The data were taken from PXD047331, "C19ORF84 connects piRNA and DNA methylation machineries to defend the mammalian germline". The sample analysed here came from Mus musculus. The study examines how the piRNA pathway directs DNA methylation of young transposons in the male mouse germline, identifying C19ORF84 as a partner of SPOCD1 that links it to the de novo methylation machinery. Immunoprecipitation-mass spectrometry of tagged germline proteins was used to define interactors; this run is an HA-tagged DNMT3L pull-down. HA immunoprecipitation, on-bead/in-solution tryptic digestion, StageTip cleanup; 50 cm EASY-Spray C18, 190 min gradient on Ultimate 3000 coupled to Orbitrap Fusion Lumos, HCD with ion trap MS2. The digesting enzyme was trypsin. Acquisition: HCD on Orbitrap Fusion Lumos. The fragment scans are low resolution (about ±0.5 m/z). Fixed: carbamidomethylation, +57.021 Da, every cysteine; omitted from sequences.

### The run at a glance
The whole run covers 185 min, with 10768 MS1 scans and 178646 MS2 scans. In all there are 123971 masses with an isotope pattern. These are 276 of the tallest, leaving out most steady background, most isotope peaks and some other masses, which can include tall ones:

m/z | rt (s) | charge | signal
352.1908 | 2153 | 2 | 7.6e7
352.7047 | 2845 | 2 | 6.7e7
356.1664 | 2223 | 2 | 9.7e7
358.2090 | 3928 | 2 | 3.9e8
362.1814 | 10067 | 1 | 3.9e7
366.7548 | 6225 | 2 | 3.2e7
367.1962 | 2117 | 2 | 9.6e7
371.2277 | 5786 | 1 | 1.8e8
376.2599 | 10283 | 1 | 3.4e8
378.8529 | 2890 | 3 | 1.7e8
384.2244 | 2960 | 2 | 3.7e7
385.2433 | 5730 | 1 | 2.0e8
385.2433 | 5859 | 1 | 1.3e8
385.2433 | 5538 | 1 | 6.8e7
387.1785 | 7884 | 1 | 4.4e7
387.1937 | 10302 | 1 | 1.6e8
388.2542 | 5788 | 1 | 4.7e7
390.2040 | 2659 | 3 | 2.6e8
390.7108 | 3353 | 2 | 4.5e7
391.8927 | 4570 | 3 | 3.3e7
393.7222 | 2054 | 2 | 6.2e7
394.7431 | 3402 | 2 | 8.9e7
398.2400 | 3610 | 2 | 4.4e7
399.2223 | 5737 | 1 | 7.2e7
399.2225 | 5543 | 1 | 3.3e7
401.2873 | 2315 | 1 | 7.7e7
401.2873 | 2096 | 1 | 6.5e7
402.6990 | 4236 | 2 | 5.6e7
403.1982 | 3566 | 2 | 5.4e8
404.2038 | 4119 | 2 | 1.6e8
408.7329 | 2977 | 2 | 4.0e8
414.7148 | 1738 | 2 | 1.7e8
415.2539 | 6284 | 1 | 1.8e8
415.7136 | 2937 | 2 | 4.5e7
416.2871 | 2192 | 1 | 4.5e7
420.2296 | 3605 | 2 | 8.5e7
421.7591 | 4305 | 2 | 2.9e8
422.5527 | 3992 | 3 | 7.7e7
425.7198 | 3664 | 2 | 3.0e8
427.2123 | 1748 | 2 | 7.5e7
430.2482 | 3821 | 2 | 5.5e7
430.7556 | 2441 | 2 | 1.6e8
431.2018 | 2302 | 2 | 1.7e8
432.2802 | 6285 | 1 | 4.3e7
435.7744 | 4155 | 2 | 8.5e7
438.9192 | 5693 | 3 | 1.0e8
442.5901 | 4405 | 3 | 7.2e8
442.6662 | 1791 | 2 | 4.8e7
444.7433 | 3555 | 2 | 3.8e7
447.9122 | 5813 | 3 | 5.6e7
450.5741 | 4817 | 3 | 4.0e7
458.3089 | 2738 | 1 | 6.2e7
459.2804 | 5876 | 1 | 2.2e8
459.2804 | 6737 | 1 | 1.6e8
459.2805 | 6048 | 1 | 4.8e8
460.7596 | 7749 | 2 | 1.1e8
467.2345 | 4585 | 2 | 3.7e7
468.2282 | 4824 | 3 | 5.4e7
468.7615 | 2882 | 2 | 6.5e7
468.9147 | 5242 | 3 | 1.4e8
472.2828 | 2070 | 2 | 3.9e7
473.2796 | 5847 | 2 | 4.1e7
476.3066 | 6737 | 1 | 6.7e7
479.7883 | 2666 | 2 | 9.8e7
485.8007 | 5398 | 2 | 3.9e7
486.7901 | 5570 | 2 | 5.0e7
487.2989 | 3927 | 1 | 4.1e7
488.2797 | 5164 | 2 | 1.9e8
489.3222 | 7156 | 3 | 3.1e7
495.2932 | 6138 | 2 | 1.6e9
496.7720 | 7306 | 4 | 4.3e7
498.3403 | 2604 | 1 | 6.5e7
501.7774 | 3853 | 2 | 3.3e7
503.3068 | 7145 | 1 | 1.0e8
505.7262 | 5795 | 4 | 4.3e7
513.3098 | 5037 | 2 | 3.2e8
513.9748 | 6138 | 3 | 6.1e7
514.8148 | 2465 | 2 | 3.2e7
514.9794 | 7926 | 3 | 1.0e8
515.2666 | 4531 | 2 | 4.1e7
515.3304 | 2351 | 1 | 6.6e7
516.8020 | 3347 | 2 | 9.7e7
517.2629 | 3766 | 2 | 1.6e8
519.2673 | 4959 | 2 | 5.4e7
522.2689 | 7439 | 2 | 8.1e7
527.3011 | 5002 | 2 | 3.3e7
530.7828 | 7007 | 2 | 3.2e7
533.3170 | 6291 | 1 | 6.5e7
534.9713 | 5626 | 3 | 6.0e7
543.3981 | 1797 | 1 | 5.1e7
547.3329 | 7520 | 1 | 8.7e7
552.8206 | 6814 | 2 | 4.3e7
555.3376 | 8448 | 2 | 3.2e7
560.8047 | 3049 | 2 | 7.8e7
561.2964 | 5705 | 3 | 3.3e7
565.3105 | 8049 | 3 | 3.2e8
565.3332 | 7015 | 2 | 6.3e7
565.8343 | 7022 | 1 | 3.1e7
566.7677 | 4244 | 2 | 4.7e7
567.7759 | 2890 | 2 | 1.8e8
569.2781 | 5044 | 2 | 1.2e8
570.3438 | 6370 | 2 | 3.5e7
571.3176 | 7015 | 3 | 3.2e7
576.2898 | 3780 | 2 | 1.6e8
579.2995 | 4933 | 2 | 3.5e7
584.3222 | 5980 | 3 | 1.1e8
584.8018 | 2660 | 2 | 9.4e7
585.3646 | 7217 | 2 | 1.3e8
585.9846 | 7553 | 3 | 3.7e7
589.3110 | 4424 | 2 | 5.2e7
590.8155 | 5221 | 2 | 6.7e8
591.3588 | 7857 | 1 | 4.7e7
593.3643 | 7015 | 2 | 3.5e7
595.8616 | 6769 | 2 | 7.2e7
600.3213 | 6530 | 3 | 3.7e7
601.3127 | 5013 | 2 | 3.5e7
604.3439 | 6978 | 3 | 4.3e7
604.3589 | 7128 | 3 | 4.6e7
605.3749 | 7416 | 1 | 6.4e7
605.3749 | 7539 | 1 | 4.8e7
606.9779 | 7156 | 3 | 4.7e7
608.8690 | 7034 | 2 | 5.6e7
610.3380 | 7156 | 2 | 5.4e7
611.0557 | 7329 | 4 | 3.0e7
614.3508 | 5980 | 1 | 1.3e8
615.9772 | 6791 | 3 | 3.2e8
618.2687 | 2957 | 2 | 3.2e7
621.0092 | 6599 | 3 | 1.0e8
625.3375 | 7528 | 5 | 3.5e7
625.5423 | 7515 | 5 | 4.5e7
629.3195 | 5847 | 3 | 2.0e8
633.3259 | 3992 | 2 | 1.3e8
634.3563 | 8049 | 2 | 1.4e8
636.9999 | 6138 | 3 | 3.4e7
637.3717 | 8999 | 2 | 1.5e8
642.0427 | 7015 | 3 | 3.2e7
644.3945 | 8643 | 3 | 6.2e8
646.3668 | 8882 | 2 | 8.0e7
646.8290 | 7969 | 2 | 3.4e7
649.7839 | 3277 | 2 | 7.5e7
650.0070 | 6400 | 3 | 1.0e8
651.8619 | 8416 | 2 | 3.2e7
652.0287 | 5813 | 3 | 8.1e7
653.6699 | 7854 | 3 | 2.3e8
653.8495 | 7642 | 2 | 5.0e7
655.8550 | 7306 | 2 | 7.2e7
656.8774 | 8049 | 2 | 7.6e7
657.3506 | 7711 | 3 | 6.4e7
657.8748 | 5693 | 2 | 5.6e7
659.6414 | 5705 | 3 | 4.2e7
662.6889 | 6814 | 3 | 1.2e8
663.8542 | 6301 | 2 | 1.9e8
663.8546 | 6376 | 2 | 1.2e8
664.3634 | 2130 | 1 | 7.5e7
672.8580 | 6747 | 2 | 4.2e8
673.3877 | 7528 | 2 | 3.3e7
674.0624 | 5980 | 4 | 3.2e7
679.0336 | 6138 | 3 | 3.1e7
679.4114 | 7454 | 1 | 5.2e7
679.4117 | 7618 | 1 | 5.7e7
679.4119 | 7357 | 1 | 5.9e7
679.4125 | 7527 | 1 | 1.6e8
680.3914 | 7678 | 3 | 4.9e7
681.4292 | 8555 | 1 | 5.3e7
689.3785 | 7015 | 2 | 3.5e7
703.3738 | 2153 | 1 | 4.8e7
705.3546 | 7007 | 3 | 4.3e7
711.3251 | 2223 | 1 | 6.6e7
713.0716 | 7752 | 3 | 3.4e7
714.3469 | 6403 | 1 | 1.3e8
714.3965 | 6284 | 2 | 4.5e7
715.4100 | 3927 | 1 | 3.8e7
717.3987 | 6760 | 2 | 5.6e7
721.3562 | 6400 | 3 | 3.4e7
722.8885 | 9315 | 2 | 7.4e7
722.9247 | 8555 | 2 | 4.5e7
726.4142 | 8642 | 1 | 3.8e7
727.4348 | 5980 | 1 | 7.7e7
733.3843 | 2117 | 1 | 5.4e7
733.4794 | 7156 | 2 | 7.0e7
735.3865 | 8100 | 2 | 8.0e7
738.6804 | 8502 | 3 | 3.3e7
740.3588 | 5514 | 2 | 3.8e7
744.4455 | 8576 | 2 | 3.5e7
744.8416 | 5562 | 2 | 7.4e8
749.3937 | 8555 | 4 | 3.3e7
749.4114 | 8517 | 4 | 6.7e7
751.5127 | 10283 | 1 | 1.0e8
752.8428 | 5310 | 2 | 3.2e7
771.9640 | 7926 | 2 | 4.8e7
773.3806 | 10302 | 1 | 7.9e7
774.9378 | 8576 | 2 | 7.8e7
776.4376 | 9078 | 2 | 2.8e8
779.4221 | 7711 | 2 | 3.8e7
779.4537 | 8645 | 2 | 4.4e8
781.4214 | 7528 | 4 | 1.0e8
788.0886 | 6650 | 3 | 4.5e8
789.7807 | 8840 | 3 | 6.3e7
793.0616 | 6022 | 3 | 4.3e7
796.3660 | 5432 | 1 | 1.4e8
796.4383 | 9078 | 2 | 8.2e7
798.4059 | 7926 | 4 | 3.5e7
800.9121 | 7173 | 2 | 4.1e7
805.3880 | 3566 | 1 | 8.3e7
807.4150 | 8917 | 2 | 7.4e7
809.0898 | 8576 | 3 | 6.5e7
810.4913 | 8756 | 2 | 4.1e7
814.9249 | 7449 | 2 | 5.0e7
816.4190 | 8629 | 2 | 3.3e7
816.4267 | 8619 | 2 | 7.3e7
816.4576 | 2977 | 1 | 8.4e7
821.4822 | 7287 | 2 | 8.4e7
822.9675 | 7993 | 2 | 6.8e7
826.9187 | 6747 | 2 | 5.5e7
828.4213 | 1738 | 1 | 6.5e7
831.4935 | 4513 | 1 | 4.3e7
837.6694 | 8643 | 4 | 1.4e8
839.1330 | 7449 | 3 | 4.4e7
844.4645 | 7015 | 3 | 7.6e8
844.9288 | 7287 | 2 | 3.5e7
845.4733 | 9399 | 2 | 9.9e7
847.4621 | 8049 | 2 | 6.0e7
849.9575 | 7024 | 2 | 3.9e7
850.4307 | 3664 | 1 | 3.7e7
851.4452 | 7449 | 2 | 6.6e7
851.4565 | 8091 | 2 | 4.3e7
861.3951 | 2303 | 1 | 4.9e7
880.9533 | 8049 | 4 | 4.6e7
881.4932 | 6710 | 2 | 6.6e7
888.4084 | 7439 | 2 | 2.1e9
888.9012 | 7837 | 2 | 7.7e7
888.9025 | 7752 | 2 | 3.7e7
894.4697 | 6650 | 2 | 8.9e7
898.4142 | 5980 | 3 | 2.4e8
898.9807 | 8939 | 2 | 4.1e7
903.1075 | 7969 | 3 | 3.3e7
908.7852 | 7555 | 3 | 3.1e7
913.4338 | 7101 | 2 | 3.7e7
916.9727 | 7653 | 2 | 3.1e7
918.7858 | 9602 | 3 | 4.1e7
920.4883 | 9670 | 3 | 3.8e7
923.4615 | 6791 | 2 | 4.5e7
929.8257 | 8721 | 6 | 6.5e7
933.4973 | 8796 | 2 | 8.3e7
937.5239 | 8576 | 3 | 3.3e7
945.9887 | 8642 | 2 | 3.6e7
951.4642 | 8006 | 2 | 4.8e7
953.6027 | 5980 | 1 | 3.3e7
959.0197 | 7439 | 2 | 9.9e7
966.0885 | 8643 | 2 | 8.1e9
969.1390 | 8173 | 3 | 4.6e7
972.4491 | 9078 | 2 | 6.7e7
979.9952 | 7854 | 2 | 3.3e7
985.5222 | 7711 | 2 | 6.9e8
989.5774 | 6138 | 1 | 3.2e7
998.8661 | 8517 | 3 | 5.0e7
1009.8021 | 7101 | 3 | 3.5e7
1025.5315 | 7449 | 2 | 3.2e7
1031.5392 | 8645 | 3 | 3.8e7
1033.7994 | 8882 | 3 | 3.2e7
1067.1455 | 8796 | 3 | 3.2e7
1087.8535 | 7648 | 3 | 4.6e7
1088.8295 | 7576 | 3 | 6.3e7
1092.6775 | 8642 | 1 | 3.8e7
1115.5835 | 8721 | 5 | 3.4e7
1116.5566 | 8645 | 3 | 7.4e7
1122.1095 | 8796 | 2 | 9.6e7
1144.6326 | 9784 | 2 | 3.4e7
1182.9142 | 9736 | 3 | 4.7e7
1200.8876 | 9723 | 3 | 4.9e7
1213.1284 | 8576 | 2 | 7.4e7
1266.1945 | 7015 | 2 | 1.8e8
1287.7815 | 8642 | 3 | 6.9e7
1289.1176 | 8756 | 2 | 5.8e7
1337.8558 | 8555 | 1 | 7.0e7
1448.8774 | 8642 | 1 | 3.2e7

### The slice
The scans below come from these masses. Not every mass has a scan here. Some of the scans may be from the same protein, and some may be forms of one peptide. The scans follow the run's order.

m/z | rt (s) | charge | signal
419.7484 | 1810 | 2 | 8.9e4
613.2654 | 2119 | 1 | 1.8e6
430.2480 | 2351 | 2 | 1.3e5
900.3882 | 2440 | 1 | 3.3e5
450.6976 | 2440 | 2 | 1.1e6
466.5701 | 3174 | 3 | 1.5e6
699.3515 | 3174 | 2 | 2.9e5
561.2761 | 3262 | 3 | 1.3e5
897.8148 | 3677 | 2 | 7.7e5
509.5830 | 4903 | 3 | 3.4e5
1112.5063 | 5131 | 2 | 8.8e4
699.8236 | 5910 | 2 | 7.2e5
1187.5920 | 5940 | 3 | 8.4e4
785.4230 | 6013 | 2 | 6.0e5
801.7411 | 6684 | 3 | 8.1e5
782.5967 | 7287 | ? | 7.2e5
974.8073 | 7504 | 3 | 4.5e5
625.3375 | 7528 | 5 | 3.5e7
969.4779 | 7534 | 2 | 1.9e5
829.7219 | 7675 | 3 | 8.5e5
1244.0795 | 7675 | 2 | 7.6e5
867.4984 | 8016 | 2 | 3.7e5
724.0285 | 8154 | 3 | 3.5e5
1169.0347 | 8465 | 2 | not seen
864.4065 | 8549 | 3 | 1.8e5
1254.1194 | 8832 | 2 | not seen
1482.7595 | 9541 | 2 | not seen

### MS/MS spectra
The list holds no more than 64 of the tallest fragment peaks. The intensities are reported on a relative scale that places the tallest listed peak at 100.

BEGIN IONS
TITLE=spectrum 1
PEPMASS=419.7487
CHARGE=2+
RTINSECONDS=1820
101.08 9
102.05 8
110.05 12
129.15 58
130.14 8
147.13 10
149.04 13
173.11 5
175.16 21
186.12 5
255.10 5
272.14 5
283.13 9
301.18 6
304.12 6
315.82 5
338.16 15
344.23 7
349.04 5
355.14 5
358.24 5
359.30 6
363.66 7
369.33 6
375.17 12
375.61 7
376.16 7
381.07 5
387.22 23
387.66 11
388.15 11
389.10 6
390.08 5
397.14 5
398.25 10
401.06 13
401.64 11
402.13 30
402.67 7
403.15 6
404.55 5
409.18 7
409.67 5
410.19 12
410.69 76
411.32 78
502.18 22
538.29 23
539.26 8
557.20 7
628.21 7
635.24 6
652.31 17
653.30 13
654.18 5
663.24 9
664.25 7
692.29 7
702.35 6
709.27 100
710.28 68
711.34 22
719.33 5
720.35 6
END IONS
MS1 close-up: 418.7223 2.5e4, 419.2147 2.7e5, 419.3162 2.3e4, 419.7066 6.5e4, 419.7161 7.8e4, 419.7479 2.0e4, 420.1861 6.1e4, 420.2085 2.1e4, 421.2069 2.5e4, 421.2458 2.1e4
What each peak is:
y1 147.13
b3 283.13
y1-H2O 129.15
y5-H2O 538.29
a1 101.08
a3 255.10
precursor-H2O++ 410.69
imm H 110.05
y5-H2O isotope 539.26
Likeliest peptide: KGPKHSGK - 80%

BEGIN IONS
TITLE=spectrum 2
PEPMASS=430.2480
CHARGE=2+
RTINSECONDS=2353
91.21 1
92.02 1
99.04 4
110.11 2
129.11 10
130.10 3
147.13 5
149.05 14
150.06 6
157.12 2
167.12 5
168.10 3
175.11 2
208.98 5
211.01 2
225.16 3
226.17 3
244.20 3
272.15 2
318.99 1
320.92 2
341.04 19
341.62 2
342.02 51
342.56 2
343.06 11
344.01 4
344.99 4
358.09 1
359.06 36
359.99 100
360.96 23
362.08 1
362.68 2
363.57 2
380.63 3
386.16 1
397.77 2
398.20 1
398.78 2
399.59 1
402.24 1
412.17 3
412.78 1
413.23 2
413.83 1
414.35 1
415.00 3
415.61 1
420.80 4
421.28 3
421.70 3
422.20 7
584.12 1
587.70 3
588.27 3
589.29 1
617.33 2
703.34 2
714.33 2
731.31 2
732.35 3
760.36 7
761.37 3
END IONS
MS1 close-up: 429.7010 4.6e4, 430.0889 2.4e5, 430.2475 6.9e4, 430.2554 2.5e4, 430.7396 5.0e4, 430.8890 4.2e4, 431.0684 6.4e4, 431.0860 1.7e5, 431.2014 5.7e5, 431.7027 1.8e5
What each peak is:
y1 147.13
y5 588.27
y6 703.34
y7 760.36
b3 272.15
a3 244.20
a2 or y1-H2O 129.11
precursor-H2O++ 421.28
y5 isotope 589.29
y7 isotope 761.37
Likeliest peptide: VGDALKEK - 90%

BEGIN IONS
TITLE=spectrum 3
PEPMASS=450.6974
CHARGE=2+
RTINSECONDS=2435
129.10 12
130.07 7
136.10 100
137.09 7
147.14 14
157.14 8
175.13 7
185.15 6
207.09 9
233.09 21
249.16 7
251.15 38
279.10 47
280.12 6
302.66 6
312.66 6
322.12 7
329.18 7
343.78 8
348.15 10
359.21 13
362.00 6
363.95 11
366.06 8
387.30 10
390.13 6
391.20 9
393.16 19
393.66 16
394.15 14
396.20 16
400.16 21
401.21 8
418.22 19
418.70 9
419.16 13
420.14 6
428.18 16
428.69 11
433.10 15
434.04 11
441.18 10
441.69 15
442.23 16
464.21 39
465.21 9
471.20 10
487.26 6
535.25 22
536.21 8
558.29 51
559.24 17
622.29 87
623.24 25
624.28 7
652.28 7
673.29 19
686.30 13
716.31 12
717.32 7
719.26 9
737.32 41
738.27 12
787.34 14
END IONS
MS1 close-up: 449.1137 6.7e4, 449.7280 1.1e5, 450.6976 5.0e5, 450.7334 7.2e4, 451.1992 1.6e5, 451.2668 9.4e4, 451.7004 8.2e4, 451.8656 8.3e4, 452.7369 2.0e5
What each peak is:
y1 175.13
y2 322.12
y3 393.16
y4 464.21
y5 535.25
y6 622.29
y7 737.32
b2 279.10
b3 366.06
y1-H2O 157.14
y6-H2O++ 302.66
y7-H2O 719.26
b3-H2O 348.15
a2 251.15
precursor-H2O++ 441.69
y4 isotope 465.21
y5 isotope 536.21
y6 isotope 623.24
y7 isotope 738.27
Likeliest peptide: YDSAAAM[Oxidation]R - 99%

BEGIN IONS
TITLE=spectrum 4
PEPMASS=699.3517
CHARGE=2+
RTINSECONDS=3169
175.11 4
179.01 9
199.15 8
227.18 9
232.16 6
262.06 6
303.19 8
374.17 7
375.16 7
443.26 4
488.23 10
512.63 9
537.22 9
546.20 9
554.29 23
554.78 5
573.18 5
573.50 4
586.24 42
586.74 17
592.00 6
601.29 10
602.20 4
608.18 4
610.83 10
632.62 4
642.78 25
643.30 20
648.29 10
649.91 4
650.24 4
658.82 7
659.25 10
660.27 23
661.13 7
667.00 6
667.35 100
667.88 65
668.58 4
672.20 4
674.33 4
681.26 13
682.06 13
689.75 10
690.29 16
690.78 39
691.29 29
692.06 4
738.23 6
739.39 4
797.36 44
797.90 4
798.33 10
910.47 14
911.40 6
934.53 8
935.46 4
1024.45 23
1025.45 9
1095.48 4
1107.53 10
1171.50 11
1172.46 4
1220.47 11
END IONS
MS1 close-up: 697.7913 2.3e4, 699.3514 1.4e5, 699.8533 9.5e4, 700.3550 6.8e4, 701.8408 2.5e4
What each peak is:
y1 175.11
y2 232.16
y3 303.19
y5 546.20
y6 660.27
y7 797.36
y8 910.47
y9 1024.45
y9++ 512.63
y10 1171.50
y10++ 586.24
y11++ 642.78
b2 227.18
b3 374.17
b4 488.23
b5 601.29
b6 738.23
b9 1095.48
a2 199.15
precursor-H2O++ 690.78
precursor-NH3++ 691.29
b5 isotope 602.20
y6 isotope 661.13
y8 isotope 911.40
y9 isotope 1025.45
y10 isotope 1172.46
Likeliest peptide: ILM[Oxidation]NLHNNEAGR - 99%

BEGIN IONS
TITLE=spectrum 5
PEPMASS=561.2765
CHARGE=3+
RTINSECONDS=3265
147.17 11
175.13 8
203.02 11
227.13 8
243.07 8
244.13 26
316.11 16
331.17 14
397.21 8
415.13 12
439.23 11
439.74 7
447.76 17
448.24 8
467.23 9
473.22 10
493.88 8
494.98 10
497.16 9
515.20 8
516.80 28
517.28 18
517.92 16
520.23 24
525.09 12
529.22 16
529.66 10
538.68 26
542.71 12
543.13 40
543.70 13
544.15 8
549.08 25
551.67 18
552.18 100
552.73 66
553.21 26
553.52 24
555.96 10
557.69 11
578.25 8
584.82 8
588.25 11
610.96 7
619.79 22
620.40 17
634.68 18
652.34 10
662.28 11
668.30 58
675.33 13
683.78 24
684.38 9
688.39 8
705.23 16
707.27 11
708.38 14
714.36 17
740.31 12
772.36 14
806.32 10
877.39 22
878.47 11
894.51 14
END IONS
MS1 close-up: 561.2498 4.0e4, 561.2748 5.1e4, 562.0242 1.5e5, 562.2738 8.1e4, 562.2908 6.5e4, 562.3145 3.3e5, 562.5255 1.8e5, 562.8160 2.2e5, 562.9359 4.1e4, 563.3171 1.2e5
What each peak is:
y1 147.17
y4 473.22
y6 675.33
y7 772.36
y11++ 619.79
y12++ 683.78
y13++ 740.31
y13+++ 493.88
b2 203.02
b3 316.11
b5 515.20
b6 662.28
y11-H2O++ 610.96
b5-H2O 497.16
a2 175.13
Likeliest peptide: SDLQAM[Oxidation]TM[Oxidation]PTTPTKK - 90%

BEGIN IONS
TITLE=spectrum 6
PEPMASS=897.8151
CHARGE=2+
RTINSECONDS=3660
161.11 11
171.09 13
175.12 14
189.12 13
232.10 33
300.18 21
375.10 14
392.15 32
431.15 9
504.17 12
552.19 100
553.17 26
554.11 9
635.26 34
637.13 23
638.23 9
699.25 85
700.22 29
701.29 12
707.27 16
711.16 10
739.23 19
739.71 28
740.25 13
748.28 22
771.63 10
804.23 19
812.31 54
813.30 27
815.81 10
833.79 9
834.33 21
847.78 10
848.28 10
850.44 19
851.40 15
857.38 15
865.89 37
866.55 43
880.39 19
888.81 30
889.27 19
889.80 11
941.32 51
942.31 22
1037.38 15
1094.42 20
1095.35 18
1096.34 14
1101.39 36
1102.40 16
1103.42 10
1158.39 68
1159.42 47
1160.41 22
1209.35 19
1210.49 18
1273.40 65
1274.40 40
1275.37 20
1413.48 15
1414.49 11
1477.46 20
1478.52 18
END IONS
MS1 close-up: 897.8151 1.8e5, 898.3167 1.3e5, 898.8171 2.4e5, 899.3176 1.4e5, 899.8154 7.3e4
What each peak is:
y1 175.12
y2 232.10
y3 392.15
y4 552.19
y5 699.25
y6 812.31
y7 941.32
y8 1101.39
y9 1158.39
y10 1273.40
y12 1477.46
y12++ 739.71
y13++ 804.23
b2 189.12
b4 375.10
b6 637.13
b2-H2O 171.09
b3-H2O 300.18
b5-H2O 504.17
a2 161.11
precursor-H2O++ 888.81
y4 isotope 553.17
b6 isotope 638.23
y5 isotope 700.22
y6 isotope 813.30
y7 isotope 942.31
y8 isotope 1102.40
y9 isotope 1159.42
y10 isotope 1274.40
y12 isotope 1478.52
Likeliest peptide: TSEGM[Oxidation]DGCELM[Oxidation]CCGR - 99%

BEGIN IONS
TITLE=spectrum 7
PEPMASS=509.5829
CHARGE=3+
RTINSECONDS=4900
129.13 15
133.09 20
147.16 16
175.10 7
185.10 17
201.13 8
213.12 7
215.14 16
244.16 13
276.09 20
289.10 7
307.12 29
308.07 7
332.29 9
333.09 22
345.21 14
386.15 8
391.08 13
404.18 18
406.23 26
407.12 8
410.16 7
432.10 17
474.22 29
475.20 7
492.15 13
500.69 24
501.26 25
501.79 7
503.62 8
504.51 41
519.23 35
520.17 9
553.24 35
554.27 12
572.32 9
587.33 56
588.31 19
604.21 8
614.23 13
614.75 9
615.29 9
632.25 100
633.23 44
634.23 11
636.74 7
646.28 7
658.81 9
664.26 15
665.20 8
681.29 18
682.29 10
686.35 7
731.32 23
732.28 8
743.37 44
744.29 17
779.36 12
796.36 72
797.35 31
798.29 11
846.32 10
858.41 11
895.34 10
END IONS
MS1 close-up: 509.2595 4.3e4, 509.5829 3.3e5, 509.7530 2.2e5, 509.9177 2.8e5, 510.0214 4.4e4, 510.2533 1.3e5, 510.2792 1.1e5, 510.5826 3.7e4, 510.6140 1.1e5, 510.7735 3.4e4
What each peak is:
y1 147.16
y2 307.12
y3 406.23
y4 553.24
y5 681.29
y6 796.36
y7 895.34
y8++ 504.51
b4 519.23
b5 632.25
b6 731.32
b7 846.32
y5-NH3 664.26
y6-NH3 779.36
b5-H2O 614.23
precursor-H2O+++ 503.62
y3 isotope 407.12
b4 isotope 520.17
y4 isotope 554.27
b5 isotope 633.23
y5-NH3 isotope 665.20
y5 isotope 682.29
b6 isotope 732.28
y6 isotope 797.35
Likeliest peptide: KCTEIVDQFVCK - 99%

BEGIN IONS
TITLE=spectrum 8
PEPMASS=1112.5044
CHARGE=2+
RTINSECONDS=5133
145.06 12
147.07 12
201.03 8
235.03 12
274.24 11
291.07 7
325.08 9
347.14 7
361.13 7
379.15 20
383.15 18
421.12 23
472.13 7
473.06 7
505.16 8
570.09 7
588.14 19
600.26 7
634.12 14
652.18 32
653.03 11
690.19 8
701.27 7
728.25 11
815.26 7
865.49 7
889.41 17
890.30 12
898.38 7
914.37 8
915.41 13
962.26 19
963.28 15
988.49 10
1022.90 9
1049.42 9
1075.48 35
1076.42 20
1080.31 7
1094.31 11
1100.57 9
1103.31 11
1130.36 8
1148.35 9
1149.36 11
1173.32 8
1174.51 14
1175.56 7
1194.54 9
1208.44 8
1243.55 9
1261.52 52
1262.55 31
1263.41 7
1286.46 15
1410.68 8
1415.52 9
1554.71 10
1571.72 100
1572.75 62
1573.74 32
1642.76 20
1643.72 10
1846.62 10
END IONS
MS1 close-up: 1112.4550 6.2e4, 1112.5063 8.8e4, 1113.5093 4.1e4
What each peak is:
y11 1076.42
y12++ 588.14
y13 1262.55
y16 1572.75
b2 235.03
b4 421.12
b6 652.18
b9 962.26
b10 1049.42
b11 1148.35
b21++ 1075.48
y2-H2O 145.06
y16-H2O 1554.71
b6-H2O 634.12
b11-H2O 1130.36
precursor-H2O++ 1103.31
b6 isotope 653.03
b9 isotope 963.28
y13 isotope 1263.41
y16 isotope 1573.74
Likeliest peptide: M[Oxidation]SGECAPNVSVSVSTSHTTISG - 90%

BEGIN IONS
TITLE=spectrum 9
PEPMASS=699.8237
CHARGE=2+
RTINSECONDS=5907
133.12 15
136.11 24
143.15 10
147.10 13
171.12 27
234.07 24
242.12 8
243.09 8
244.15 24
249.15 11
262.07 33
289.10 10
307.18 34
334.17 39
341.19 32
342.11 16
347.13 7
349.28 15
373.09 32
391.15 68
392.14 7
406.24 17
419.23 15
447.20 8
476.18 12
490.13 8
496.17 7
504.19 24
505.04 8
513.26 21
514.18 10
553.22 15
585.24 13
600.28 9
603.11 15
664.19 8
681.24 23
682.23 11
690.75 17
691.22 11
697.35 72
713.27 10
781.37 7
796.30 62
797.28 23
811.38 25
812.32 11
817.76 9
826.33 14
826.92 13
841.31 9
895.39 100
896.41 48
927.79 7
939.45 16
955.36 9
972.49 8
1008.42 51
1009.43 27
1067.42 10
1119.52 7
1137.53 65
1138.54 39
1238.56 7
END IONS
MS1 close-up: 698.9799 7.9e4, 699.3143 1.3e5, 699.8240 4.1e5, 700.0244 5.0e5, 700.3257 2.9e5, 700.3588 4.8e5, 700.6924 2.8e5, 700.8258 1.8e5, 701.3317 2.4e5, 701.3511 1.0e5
Against scan 7, the neutral mass is about 128.09 Da lighter. Recurring here: scan 7's y1, y2, y3, y4, y5, y6 and y7. Moved by the same mass: scan 7's b4 to 391.15 (b3 here), b5 to 504.19 (b4 here), b6 to 603.11 (b5 here).
What each peak is:
y1 147.10
y2 307.18
y3 406.24
y4 553.22
y5 681.24
y5++ 341.19
y6 796.30
y7 895.39
y8 1008.42
y9 1137.53
y10 1238.56
b2 262.07
b3 391.15
b4 504.19
b5 603.11
y2-H2O 289.10
y5-NH3 664.19
y9-H2O 1119.52
b2-H2O 244.15
b3-H2O 373.09
b5-H2O 585.24
a1 133.12
a2 234.07
a4 476.18
precursor-H2O++ 690.75
b3 isotope 392.14
b4 isotope 505.04
y5 isotope 682.23
y6 isotope 797.28
y7 isotope 896.41
y8 isotope 1009.43
y9 isotope 1138.54
Likeliest peptide: CTEIVDQFVCK - 99%

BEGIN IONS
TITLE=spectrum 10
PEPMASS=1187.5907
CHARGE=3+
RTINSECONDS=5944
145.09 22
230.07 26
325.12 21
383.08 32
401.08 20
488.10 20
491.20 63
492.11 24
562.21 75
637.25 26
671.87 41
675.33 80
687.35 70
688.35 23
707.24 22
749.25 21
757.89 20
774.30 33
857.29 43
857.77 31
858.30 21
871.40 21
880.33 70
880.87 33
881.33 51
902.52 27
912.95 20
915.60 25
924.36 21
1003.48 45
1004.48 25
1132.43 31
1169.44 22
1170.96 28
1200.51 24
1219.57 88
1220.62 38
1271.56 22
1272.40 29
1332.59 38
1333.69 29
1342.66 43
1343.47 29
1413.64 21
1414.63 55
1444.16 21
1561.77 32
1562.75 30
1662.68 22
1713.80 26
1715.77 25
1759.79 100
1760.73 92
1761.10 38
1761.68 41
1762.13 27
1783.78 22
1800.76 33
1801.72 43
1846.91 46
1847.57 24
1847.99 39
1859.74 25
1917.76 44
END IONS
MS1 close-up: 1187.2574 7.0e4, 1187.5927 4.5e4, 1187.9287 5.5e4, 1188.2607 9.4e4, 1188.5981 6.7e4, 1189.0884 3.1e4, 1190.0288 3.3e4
What each peak is:
y4 491.20
y5 562.21
y6 675.33
y7 774.30
y8 902.52
y9 1003.48
y10 1132.43
y11 1219.57
y12 1332.59
y14 1561.77
y15 1662.68
y16 1759.79
y16++ 880.33
y17 1846.91
y17++ 924.36
b4 401.08
b5 488.10
b7 687.35
b12 1200.51
b13 1271.56
b14 1342.66
b14++ 671.87
b15 1413.64
b15++ 707.24
b16++ 757.89
b18 1713.80
b18++ 857.29
b19 1800.76
b24++ 1170.96
b19-NH3 1783.78
a2 145.09
y4 isotope 492.11
b7 isotope 688.35
y9 isotope 1004.48
y11 isotope 1220.62
y12 isotope 1333.69
b14 isotope 1343.47
y14 isotope 1562.75
y16 isotope 1760.73
b19 isotope 1801.72
Likeliest peptide: ATEVSKAPEASEAAATQASPTTQLSETQVLATENK isolated at M+1 - 90%

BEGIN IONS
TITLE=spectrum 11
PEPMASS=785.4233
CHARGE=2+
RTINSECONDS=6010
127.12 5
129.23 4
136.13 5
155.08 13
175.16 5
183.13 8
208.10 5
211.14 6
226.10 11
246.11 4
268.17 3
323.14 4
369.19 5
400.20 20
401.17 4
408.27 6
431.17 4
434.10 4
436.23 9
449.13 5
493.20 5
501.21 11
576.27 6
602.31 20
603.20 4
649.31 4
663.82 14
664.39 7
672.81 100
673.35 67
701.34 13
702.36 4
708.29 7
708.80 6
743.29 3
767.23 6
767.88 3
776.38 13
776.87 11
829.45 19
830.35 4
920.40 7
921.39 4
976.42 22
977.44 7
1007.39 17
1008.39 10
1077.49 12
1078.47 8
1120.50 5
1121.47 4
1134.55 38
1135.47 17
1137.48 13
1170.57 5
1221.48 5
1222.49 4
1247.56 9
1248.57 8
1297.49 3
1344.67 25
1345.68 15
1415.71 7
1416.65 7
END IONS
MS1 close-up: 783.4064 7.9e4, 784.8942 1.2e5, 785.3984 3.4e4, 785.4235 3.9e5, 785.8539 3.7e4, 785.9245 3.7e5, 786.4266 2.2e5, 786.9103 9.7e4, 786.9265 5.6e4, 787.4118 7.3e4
What each peak is:
y1 175.16
y3 400.20
y4 501.21
y5 602.31
y6 701.34
y7 829.45
y8 976.42
y9 1077.49
y10 1134.55
y11 1247.56
y12 1344.67
y12++ 672.81
y13 1415.71
y13++ 708.29
b2 155.08
b3 226.10
b4 323.14
b5 436.23
b6 493.20
b12 1170.57
y12-H2O++ 663.82
b3-H2O 208.10
b7-H2O 576.27
a2 127.12
a5 408.27
precursor-H2O++ 776.38
y3 isotope 401.17
y5 isotope 603.20
y6 isotope 702.36
y7 isotope 830.35
y8 isotope 977.44
y9 isotope 1078.47
y10 isotope 1135.47
y11 isotope 1248.57
y12 isotope 1345.68
y13 isotope 1416.65
Likeliest peptide: GPAPLGTFQVTTPQR - 99%

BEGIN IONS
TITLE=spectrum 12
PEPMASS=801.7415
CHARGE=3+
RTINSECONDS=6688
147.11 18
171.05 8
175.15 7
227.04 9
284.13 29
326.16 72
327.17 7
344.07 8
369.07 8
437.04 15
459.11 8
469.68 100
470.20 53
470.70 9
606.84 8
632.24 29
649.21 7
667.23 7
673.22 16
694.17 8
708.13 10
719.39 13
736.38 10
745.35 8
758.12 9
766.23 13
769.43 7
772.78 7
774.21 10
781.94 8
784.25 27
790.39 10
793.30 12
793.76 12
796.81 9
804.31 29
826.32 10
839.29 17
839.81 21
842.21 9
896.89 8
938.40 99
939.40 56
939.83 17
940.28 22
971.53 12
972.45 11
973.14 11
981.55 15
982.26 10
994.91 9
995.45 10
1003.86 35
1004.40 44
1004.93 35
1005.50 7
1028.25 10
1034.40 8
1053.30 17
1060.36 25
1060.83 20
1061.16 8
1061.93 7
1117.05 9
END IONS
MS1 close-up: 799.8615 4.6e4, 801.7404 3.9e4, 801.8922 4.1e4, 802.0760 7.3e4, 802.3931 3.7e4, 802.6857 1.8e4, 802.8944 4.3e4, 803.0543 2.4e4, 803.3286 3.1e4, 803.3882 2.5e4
What each peak is:
y1 147.11
y13++ 804.31
y14++ 839.81
y16++ 939.83
y17++ 1004.40
y18++ 1060.36
y19++ 1117.05
b2 171.05
b3 284.13
a8 769.43
Likeliest peptide: GLLIESLATM[Oxidation]ETDNRPELQEK - 55%

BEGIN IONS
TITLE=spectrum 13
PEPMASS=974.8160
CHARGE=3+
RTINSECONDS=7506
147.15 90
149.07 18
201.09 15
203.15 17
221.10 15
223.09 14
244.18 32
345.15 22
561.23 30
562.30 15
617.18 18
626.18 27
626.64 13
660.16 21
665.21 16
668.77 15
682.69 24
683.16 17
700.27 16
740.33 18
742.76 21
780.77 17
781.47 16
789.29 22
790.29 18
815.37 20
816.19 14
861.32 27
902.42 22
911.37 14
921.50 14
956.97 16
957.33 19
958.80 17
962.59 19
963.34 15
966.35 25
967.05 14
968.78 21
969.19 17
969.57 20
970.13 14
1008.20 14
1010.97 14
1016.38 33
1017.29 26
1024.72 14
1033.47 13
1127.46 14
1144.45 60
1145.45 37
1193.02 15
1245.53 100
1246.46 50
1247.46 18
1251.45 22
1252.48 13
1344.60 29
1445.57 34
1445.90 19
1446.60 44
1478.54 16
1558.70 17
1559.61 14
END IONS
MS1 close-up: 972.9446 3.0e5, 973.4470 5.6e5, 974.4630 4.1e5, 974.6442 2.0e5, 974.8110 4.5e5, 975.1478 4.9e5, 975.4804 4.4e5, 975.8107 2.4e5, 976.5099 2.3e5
What each peak is:
y1 147.15
y2 244.18
y3 345.15
y5 561.23
y6 660.16
y7 789.29
y8 902.42
y9 1016.38
y10 1144.45
y11 1245.53
y12 1344.60
y13 1445.57
y14 1558.70
b9 861.32
b12 1251.45
b12++ 626.18
b13++ 682.69
b19++ 1010.97
y10-NH3 1127.46
b15-H2O++ 780.77
precursor-H2O+++ 968.78
y9 isotope 1017.29
y10 isotope 1145.45
y11 isotope 1246.46
b12 isotope 1252.48
y14 isotope 1559.61
Likeliest peptide: ASEKDSGSVM[Oxidation]QDLLTVTQNLEVSETPK - 99%

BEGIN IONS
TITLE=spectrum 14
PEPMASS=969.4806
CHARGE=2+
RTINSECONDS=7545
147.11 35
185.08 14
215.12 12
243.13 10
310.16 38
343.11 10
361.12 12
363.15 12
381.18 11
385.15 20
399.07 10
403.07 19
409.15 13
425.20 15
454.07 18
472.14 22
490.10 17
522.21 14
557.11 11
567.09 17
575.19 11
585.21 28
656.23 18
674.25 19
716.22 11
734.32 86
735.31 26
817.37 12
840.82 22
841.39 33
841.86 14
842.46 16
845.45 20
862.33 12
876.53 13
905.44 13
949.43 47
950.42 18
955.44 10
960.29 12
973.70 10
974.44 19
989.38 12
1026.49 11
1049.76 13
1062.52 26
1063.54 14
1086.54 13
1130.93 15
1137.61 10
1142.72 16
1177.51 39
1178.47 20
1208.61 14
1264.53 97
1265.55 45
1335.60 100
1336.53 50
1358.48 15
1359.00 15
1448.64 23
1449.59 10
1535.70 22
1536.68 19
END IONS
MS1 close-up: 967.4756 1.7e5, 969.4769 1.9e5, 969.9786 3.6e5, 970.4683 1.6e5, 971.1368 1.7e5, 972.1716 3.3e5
What each peak is:
y1 147.11
y2 310.16
y3 409.15
y4 522.21
y6 734.32
y7 862.33
y8 949.43
y9 1062.52
y10 1177.51
y11 1264.53
y12 1335.60
y13 1448.64
y14 1535.70
b2 243.13
b3 403.07
b4 490.10
b6 674.25
b9 989.38
y7-NH3 845.45
b3-H2O 385.15
b4-H2O 472.14
b5-H2O 585.21
b6-H2O 656.23
a2 215.12
a5 575.19
precursor-H2O++ 960.29
y6 isotope 735.31
y8 isotope 950.42
y9 isotope 1063.54
y10 isotope 1178.47
y11 isotope 1265.55
y12 isotope 1336.53
y13 isotope 1449.59
y14 isotope 1536.68
Likeliest peptide: ELCSLASDLSQPDLVYK - 99%

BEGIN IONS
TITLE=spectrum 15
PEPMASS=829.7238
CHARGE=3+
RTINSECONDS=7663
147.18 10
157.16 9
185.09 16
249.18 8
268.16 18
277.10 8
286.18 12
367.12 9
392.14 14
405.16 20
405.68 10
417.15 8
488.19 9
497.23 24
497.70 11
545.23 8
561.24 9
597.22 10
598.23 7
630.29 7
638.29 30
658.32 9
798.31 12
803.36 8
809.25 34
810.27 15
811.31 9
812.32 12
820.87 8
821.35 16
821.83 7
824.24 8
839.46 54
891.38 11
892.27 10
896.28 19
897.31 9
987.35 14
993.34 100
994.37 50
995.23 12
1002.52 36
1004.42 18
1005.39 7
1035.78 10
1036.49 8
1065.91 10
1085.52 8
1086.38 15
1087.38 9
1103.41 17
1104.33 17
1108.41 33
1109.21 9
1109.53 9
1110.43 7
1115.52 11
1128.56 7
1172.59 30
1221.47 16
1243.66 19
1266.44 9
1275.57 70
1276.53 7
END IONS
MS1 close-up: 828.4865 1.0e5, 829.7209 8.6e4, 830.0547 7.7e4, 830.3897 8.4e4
What each peak is:
y4 597.22
y6 809.25
y6++ 405.16
y7 896.28
y8 993.34
y8++ 497.23
y9 1108.41
y10 1221.47
b8 891.38
b9 1004.42
b10 1103.41
b11 1266.44
y3-NH3 417.15
b6-H2O 630.29
b9-NH3 987.35
b10-NH3 1086.38
y6 isotope 810.27
y7 isotope 897.31
y8 isotope 994.37
b9 isotope 1005.39
b10-NH3 isotope 1087.38
y9 isotope 1109.21
Likeliest peptide: FNSPTTQDLVYIDPSPDYCVR - 90%

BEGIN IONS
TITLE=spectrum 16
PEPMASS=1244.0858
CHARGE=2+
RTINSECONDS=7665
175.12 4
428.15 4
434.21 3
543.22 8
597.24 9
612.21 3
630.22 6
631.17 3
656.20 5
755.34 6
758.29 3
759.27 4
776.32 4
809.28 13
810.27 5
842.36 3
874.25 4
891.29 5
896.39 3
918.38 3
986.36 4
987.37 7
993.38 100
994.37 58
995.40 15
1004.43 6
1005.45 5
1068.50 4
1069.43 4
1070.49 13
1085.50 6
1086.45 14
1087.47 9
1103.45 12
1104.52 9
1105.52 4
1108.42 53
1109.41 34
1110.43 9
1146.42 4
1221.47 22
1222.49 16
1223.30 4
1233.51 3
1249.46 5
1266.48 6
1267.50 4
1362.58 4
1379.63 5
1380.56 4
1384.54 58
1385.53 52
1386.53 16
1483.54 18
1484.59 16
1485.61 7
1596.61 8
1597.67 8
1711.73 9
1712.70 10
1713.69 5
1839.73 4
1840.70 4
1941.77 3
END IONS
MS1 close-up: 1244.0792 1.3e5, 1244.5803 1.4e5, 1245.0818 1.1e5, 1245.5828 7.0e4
The same neutral mass as scan 15, at another charge and at about the same time. The peaks in common include that scan's b10, b11, y4, y6, y7, y8, y9 and y10.
What each peak is:
y1 175.12
y3 434.21
y4 597.24
y6 809.28
y7 896.39
y8 993.38
y9 1108.42
y10 1221.47
y11 1384.54
y12 1483.54
y13 1596.61
y14 1711.73
y15 1839.73
y18++ 1070.49
b7 776.32
b8 891.29
b9 1004.43
b10 1103.45
b11 1266.48
b12 1379.63
b4-H2O 428.15
b6-H2O 630.22
b7-H2O 758.29
b7-NH3 759.27
b8-NH3 874.25
b9-H2O 986.36
b9-NH3 987.37
b10-H2O 1085.50
b10-NH3 1086.45
b11-NH3 1249.46
b12-NH3 1362.58
y6 isotope 810.27
y8 isotope 994.37
b9 isotope 1005.45
b10-NH3 isotope 1087.47
b10 isotope 1104.52
y9 isotope 1109.41
y10 isotope 1222.49
b11 isotope 1267.50
b12 isotope 1380.56
y11 isotope 1385.53
y12 isotope 1484.59
y13 isotope 1597.67
y14 isotope 1712.70
y15 isotope 1840.70
Likeliest peptide: FNSPTTQDLVYIDPSPDYCVR - 90%

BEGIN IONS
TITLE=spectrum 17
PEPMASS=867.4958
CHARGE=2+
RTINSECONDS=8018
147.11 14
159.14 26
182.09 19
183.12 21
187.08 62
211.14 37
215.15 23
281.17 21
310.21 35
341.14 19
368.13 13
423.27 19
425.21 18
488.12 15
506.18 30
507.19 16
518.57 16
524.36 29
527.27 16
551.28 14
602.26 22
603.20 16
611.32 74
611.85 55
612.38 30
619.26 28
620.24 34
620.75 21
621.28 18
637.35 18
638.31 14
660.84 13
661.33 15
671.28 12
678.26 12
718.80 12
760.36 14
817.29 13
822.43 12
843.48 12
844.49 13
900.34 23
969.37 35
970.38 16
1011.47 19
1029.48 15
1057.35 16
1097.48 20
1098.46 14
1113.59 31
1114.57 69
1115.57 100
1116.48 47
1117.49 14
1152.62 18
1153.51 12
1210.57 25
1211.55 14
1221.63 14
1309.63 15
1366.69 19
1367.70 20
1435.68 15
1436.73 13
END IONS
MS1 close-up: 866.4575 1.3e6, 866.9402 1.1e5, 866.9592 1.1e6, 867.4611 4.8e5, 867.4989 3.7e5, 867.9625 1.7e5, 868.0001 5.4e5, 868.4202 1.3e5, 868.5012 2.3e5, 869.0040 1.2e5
What each peak is:
y1 182.09
y2 281.17
y3 368.13
y9 969.37
y10 1097.48
y11 1210.57
y12 1309.63
y14++ 760.36
b2 215.15
b4 425.21
b5 524.36
b6 637.35
b13 1366.69
b8-H2O 844.49
a2 187.08
y9 isotope 970.38
y10 isotope 1098.46
y11 isotope 1211.55
b13 isotope 1367.70
Likeliest peptide: LTPLVLKPFGNSVSVY - 99%

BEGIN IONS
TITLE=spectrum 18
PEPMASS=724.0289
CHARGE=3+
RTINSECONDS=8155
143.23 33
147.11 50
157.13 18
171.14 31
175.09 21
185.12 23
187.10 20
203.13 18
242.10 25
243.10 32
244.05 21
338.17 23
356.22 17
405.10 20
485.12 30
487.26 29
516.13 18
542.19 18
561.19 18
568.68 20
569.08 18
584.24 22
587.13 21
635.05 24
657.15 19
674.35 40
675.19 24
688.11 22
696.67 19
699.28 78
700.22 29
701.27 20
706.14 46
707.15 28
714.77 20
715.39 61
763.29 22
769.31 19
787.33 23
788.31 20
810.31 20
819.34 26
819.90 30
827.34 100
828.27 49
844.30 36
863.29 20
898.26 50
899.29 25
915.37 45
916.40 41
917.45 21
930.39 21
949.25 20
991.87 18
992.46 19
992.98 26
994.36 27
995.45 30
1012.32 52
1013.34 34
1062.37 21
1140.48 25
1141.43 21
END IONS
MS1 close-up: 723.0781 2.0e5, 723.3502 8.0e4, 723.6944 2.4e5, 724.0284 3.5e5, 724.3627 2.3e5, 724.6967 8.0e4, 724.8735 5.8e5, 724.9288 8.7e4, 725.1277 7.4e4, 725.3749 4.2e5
What each peak is:
y1 175.09
y2 338.17
y3 485.12
y3++ 243.10
y4 584.24
y5 699.28
y6 827.34
y7 898.26
y8 1012.32
y9 1140.48
b2 171.14
b5 561.19
b6 674.35
b7 787.33
y6-NH3 810.31
y8-H2O 994.36
b7-H2O 769.31
y5 isotope 700.22
y6 isotope 828.27
y7 isotope 899.29
y8 isotope 1013.34
y9 isotope 1141.43
Likeliest peptide: AVFDQIIELQNAQDVM[Oxidation]YR isolated at M+1 - 99%

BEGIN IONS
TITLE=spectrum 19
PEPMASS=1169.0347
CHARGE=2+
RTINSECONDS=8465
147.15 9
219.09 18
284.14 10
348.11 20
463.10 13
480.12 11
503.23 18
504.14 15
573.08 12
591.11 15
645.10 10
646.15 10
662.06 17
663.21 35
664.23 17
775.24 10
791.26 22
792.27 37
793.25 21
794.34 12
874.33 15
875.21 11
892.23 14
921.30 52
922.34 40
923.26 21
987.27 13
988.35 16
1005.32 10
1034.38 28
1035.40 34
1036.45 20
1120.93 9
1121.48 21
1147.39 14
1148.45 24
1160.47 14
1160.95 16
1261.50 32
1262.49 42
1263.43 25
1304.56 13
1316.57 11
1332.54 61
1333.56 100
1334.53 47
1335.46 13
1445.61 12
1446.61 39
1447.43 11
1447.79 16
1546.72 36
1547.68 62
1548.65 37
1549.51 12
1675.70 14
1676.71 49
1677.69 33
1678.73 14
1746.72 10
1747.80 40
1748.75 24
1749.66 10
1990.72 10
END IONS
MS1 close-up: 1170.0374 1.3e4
What each peak is:
y1 147.15
y5 503.23
y6 663.21
y7 792.27
y8 921.30
y9 1034.38
y10 1147.39
y11 1261.50
y12 1332.54
y13 1445.61
y14 1546.72
y15 1675.70
y16 1746.72
b2 219.09
b3 348.11
b4 463.10
b5 591.11
b6 662.06
b7 791.26
b8 892.23
b9 1005.32
y7-NH3 775.24
b5-H2O 573.08
b6-NH3 645.10
b9-H2O 987.27
b9-NH3 988.35
b8-H2O or y16++ 874.33
precursor-NH3++ 1160.95
y6 isotope 664.23
y7 isotope 793.25
Likeliest peptide: M[Oxidation]AEDQAETIANLIEECGGLEK - 99%

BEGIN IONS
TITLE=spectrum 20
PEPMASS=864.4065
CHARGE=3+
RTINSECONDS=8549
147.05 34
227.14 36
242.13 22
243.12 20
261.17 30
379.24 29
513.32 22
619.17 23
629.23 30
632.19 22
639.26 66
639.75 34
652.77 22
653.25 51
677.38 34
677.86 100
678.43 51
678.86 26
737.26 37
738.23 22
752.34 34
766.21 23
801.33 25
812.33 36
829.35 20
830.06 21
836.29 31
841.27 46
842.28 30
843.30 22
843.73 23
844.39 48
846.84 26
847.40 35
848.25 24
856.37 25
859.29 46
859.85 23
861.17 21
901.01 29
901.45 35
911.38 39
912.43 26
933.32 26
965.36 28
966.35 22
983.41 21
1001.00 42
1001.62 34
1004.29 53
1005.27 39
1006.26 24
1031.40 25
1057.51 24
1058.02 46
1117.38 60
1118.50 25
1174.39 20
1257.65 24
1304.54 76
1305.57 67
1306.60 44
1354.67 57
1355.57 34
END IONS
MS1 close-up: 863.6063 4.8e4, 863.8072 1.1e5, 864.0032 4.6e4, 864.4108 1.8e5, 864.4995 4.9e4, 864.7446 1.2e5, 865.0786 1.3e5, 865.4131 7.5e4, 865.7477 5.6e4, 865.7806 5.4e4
What each peak is:
y1 147.05
y6 737.26
y7 836.29
y8 965.36
y11 1304.54
y11++ 653.25
b2 261.17
b6 841.27
b7 1004.29
b8 1117.38
b16-H2O++ 983.41
y6 isotope 738.23
b6 isotope 842.28
y8 isotope 966.35
b7 isotope 1005.27
b8 isotope 1118.50
y11 isotope 1305.57
Likeliest peptide: M[Oxidation]LCEQYYLVAPELEVEEFNAK - 99%

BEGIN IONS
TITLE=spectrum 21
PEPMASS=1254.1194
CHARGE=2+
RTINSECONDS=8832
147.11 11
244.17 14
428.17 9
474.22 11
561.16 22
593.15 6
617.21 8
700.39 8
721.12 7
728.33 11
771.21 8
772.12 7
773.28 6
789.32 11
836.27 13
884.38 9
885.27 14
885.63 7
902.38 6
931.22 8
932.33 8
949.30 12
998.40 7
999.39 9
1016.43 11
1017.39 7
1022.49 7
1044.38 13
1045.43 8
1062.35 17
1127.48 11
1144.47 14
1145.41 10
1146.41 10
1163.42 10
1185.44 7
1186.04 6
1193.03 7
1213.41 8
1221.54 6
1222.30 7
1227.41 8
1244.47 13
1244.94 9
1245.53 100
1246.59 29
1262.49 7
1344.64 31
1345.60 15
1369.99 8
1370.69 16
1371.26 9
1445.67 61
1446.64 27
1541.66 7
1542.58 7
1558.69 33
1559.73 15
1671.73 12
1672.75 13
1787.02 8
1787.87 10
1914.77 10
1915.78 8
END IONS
Against scan 13, this peptide measures about 415.20 Da lighter. Recurring here: that scan's y7, y8, y9, y10, y11, y12, y13 and y14. Shifted by that mass: that scan's b12 to 836.27 (b8 here).
What each peak is:
y1 147.11
y2 244.17
y4 474.22
y5 561.16
y7 789.32
y8 902.38
y9 1016.43
y10 1144.47
y11 1245.53
y12 1344.64
y13 1445.67
y14 1558.69
y15 1671.73
y16 1787.02
y17 1914.77
b6 593.15
b7 721.12
b8 836.27
b9 949.30
b10 1062.35
b11 1163.42
b12 1262.49
y8-H2O 884.38
y9-H2O 998.40
y9-NH3 999.39
y10-NH3 1127.48
y11-H2O 1227.41
y14-NH3 1541.66
y18-H2O++ 1022.49
b5-H2O 428.17
b9-H2O 931.22
b9-NH3 932.33
b10-H2O 1044.38
b12-H2O 1244.47
precursor-H2O++ 1244.94
y9 isotope 1017.39
y11 isotope 1246.59
y12 isotope 1345.60
y13 isotope 1446.64
y14-NH3 isotope 1542.58
y14 isotope 1559.73
y15 isotope 1672.75
y17 isotope 1915.78
Likeliest peptide: DSGSVM[Oxidation]QDLLTVTQNLEVSETPK - 99%

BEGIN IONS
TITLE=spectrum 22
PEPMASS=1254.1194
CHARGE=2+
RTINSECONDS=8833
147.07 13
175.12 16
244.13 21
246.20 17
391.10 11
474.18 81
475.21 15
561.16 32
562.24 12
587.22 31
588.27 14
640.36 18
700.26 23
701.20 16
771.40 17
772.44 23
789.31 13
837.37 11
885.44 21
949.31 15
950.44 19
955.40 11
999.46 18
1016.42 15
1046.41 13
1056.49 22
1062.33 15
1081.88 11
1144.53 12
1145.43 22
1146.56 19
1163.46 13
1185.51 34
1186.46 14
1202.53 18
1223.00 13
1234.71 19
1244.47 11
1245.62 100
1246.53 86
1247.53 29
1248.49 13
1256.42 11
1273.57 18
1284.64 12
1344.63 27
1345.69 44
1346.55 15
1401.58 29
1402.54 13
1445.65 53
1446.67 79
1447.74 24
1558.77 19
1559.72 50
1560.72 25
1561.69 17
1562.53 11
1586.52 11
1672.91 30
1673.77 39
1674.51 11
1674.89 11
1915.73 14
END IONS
The same precursor as scan 21 and at about the same time. Recurring here: that scan's y4, y5, y7, y9, y10, y12, y13 and y14.
What each peak is:
y1 147.07
y2 244.13
y4 474.18
y5 561.16
y7 789.31
y9 1016.42
y10 1144.53
y12 1344.63
y13 1445.65
y14 1558.77
b9 949.31
b10 1062.33
b11 1163.46
y8-NH3 885.44
y9-NH3 999.46
b11-H2O 1145.43
b12-H2O 1244.47
a2 175.12
y4 isotope 475.21
y5 isotope 562.24
b11-H2O isotope 1146.56
Likeliest peptide: DSGSVM[Oxidation]QDLLTVTQNLEVSETPK - 99%

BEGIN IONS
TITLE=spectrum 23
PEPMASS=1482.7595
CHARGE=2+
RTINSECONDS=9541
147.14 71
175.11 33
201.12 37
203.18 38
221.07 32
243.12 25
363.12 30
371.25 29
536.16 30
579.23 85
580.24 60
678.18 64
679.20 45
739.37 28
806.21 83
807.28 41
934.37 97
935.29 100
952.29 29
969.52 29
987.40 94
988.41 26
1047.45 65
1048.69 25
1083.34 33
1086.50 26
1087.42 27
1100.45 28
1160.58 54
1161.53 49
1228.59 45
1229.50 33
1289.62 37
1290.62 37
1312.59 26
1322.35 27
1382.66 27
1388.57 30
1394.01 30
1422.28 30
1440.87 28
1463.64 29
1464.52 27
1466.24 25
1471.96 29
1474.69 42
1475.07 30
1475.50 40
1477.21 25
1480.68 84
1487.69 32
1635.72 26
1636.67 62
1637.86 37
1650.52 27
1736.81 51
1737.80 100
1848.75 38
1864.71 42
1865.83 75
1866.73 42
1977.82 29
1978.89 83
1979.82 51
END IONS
What each peak is: no assignments
Likeliest peptide: unidentified

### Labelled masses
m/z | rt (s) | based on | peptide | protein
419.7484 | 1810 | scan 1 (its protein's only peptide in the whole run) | KGPKHSGK (uncertain) | Kcnt2, if the peptide is right (rests on one peptide)
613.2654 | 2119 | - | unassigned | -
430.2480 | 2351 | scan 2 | VGDALKEK | Wnt5a
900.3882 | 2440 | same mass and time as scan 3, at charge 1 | YDSAAAM[Oxidation]R | Wnt5a (or a close relative)
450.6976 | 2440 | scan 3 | YDSAAAM[Oxidation]R | Wnt5a (or a close relative)
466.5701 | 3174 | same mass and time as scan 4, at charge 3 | ILM[Oxidation]NLHNNEAGR | Wnt5a
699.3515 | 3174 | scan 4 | ILM[Oxidation]NLHNNEAGR | Wnt5a
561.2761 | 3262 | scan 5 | SDLQAM[Oxidation]TM[Oxidation]PTTPTKK | Maged2
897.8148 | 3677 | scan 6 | TSEGM[Oxidation]DGCELM[Oxidation]CCGR | Wnt5a (or a close relative)
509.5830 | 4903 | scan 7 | KCTEIVDQFVCK | Wnt5a
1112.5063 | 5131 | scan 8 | M[Oxidation]SGECAPNVSVSVSTSHTTISG | KRT1 of Homo sapiens (or a close relative), a contaminant
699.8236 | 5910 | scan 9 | CTEIVDQFVCK | Wnt5a
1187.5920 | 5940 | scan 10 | ATEVSKAPEASEAAATQASPTTQLSETQVLATENK isolated at M+1 | Maged2
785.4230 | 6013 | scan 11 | GPAPLGTFQVTTPQR | Lbr
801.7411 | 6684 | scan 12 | GLLIESLATM[Oxidation]ETDNRPELQEK (uncertain) | Ecpas, if the peptide is right
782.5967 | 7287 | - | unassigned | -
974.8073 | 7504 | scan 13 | ASEKDSGSVM[Oxidation]QDLLTVTQNLEVSETPK | Maged2
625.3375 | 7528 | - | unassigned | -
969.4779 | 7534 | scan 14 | ELCSLASDLSQPDLVYK | Ecpas
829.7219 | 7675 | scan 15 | FNSPTTQDLVYIDPSPDYCVR | Wnt5a
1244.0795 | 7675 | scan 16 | FNSPTTQDLVYIDPSPDYCVR | Wnt5a
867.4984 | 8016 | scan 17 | LTPLVLKPFGNSVSVY | Lbr
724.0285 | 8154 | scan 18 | AVFDQIIELQNAQDVM[Oxidation]YR isolated at M+1 | Tubgcp3
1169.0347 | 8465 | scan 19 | M[Oxidation]AEDQAETIANLIEECGGLEK | Kpna4
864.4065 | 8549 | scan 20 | M[Oxidation]LCEQYYLVAPELEVEEFNAK | Pdk3
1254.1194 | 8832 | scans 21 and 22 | DSGSVM[Oxidation]QDLLTVTQNLEVSETPK | Maged2
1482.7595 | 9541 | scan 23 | unassigned | -

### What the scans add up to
- Scans 2, 3, 4, 6, 7, 9, 15 and 16: 7 peptides of Protein Wnt-5a (Wnt5a, P22725). These scans cover residues 216-227, 262-277, 291-311, 328-342 and 369-380 of its 380 residues. 2 of the peptides could also come from a close relative.
- Scans 5, 10, 13, 21 and 22: 4 peptides of Melanoma-associated antigen D1 (Maged2, Q9ER67). These scans cover residues 18-44, 66-100 and 111-125 of its 616 residues.
- Scans 11 and 17: 2 peptides of Delta(14)-sterol reductase LBR (Lbr, Q3U9G9). These scans cover residues 127-142 and 201-215 of its 626 residues.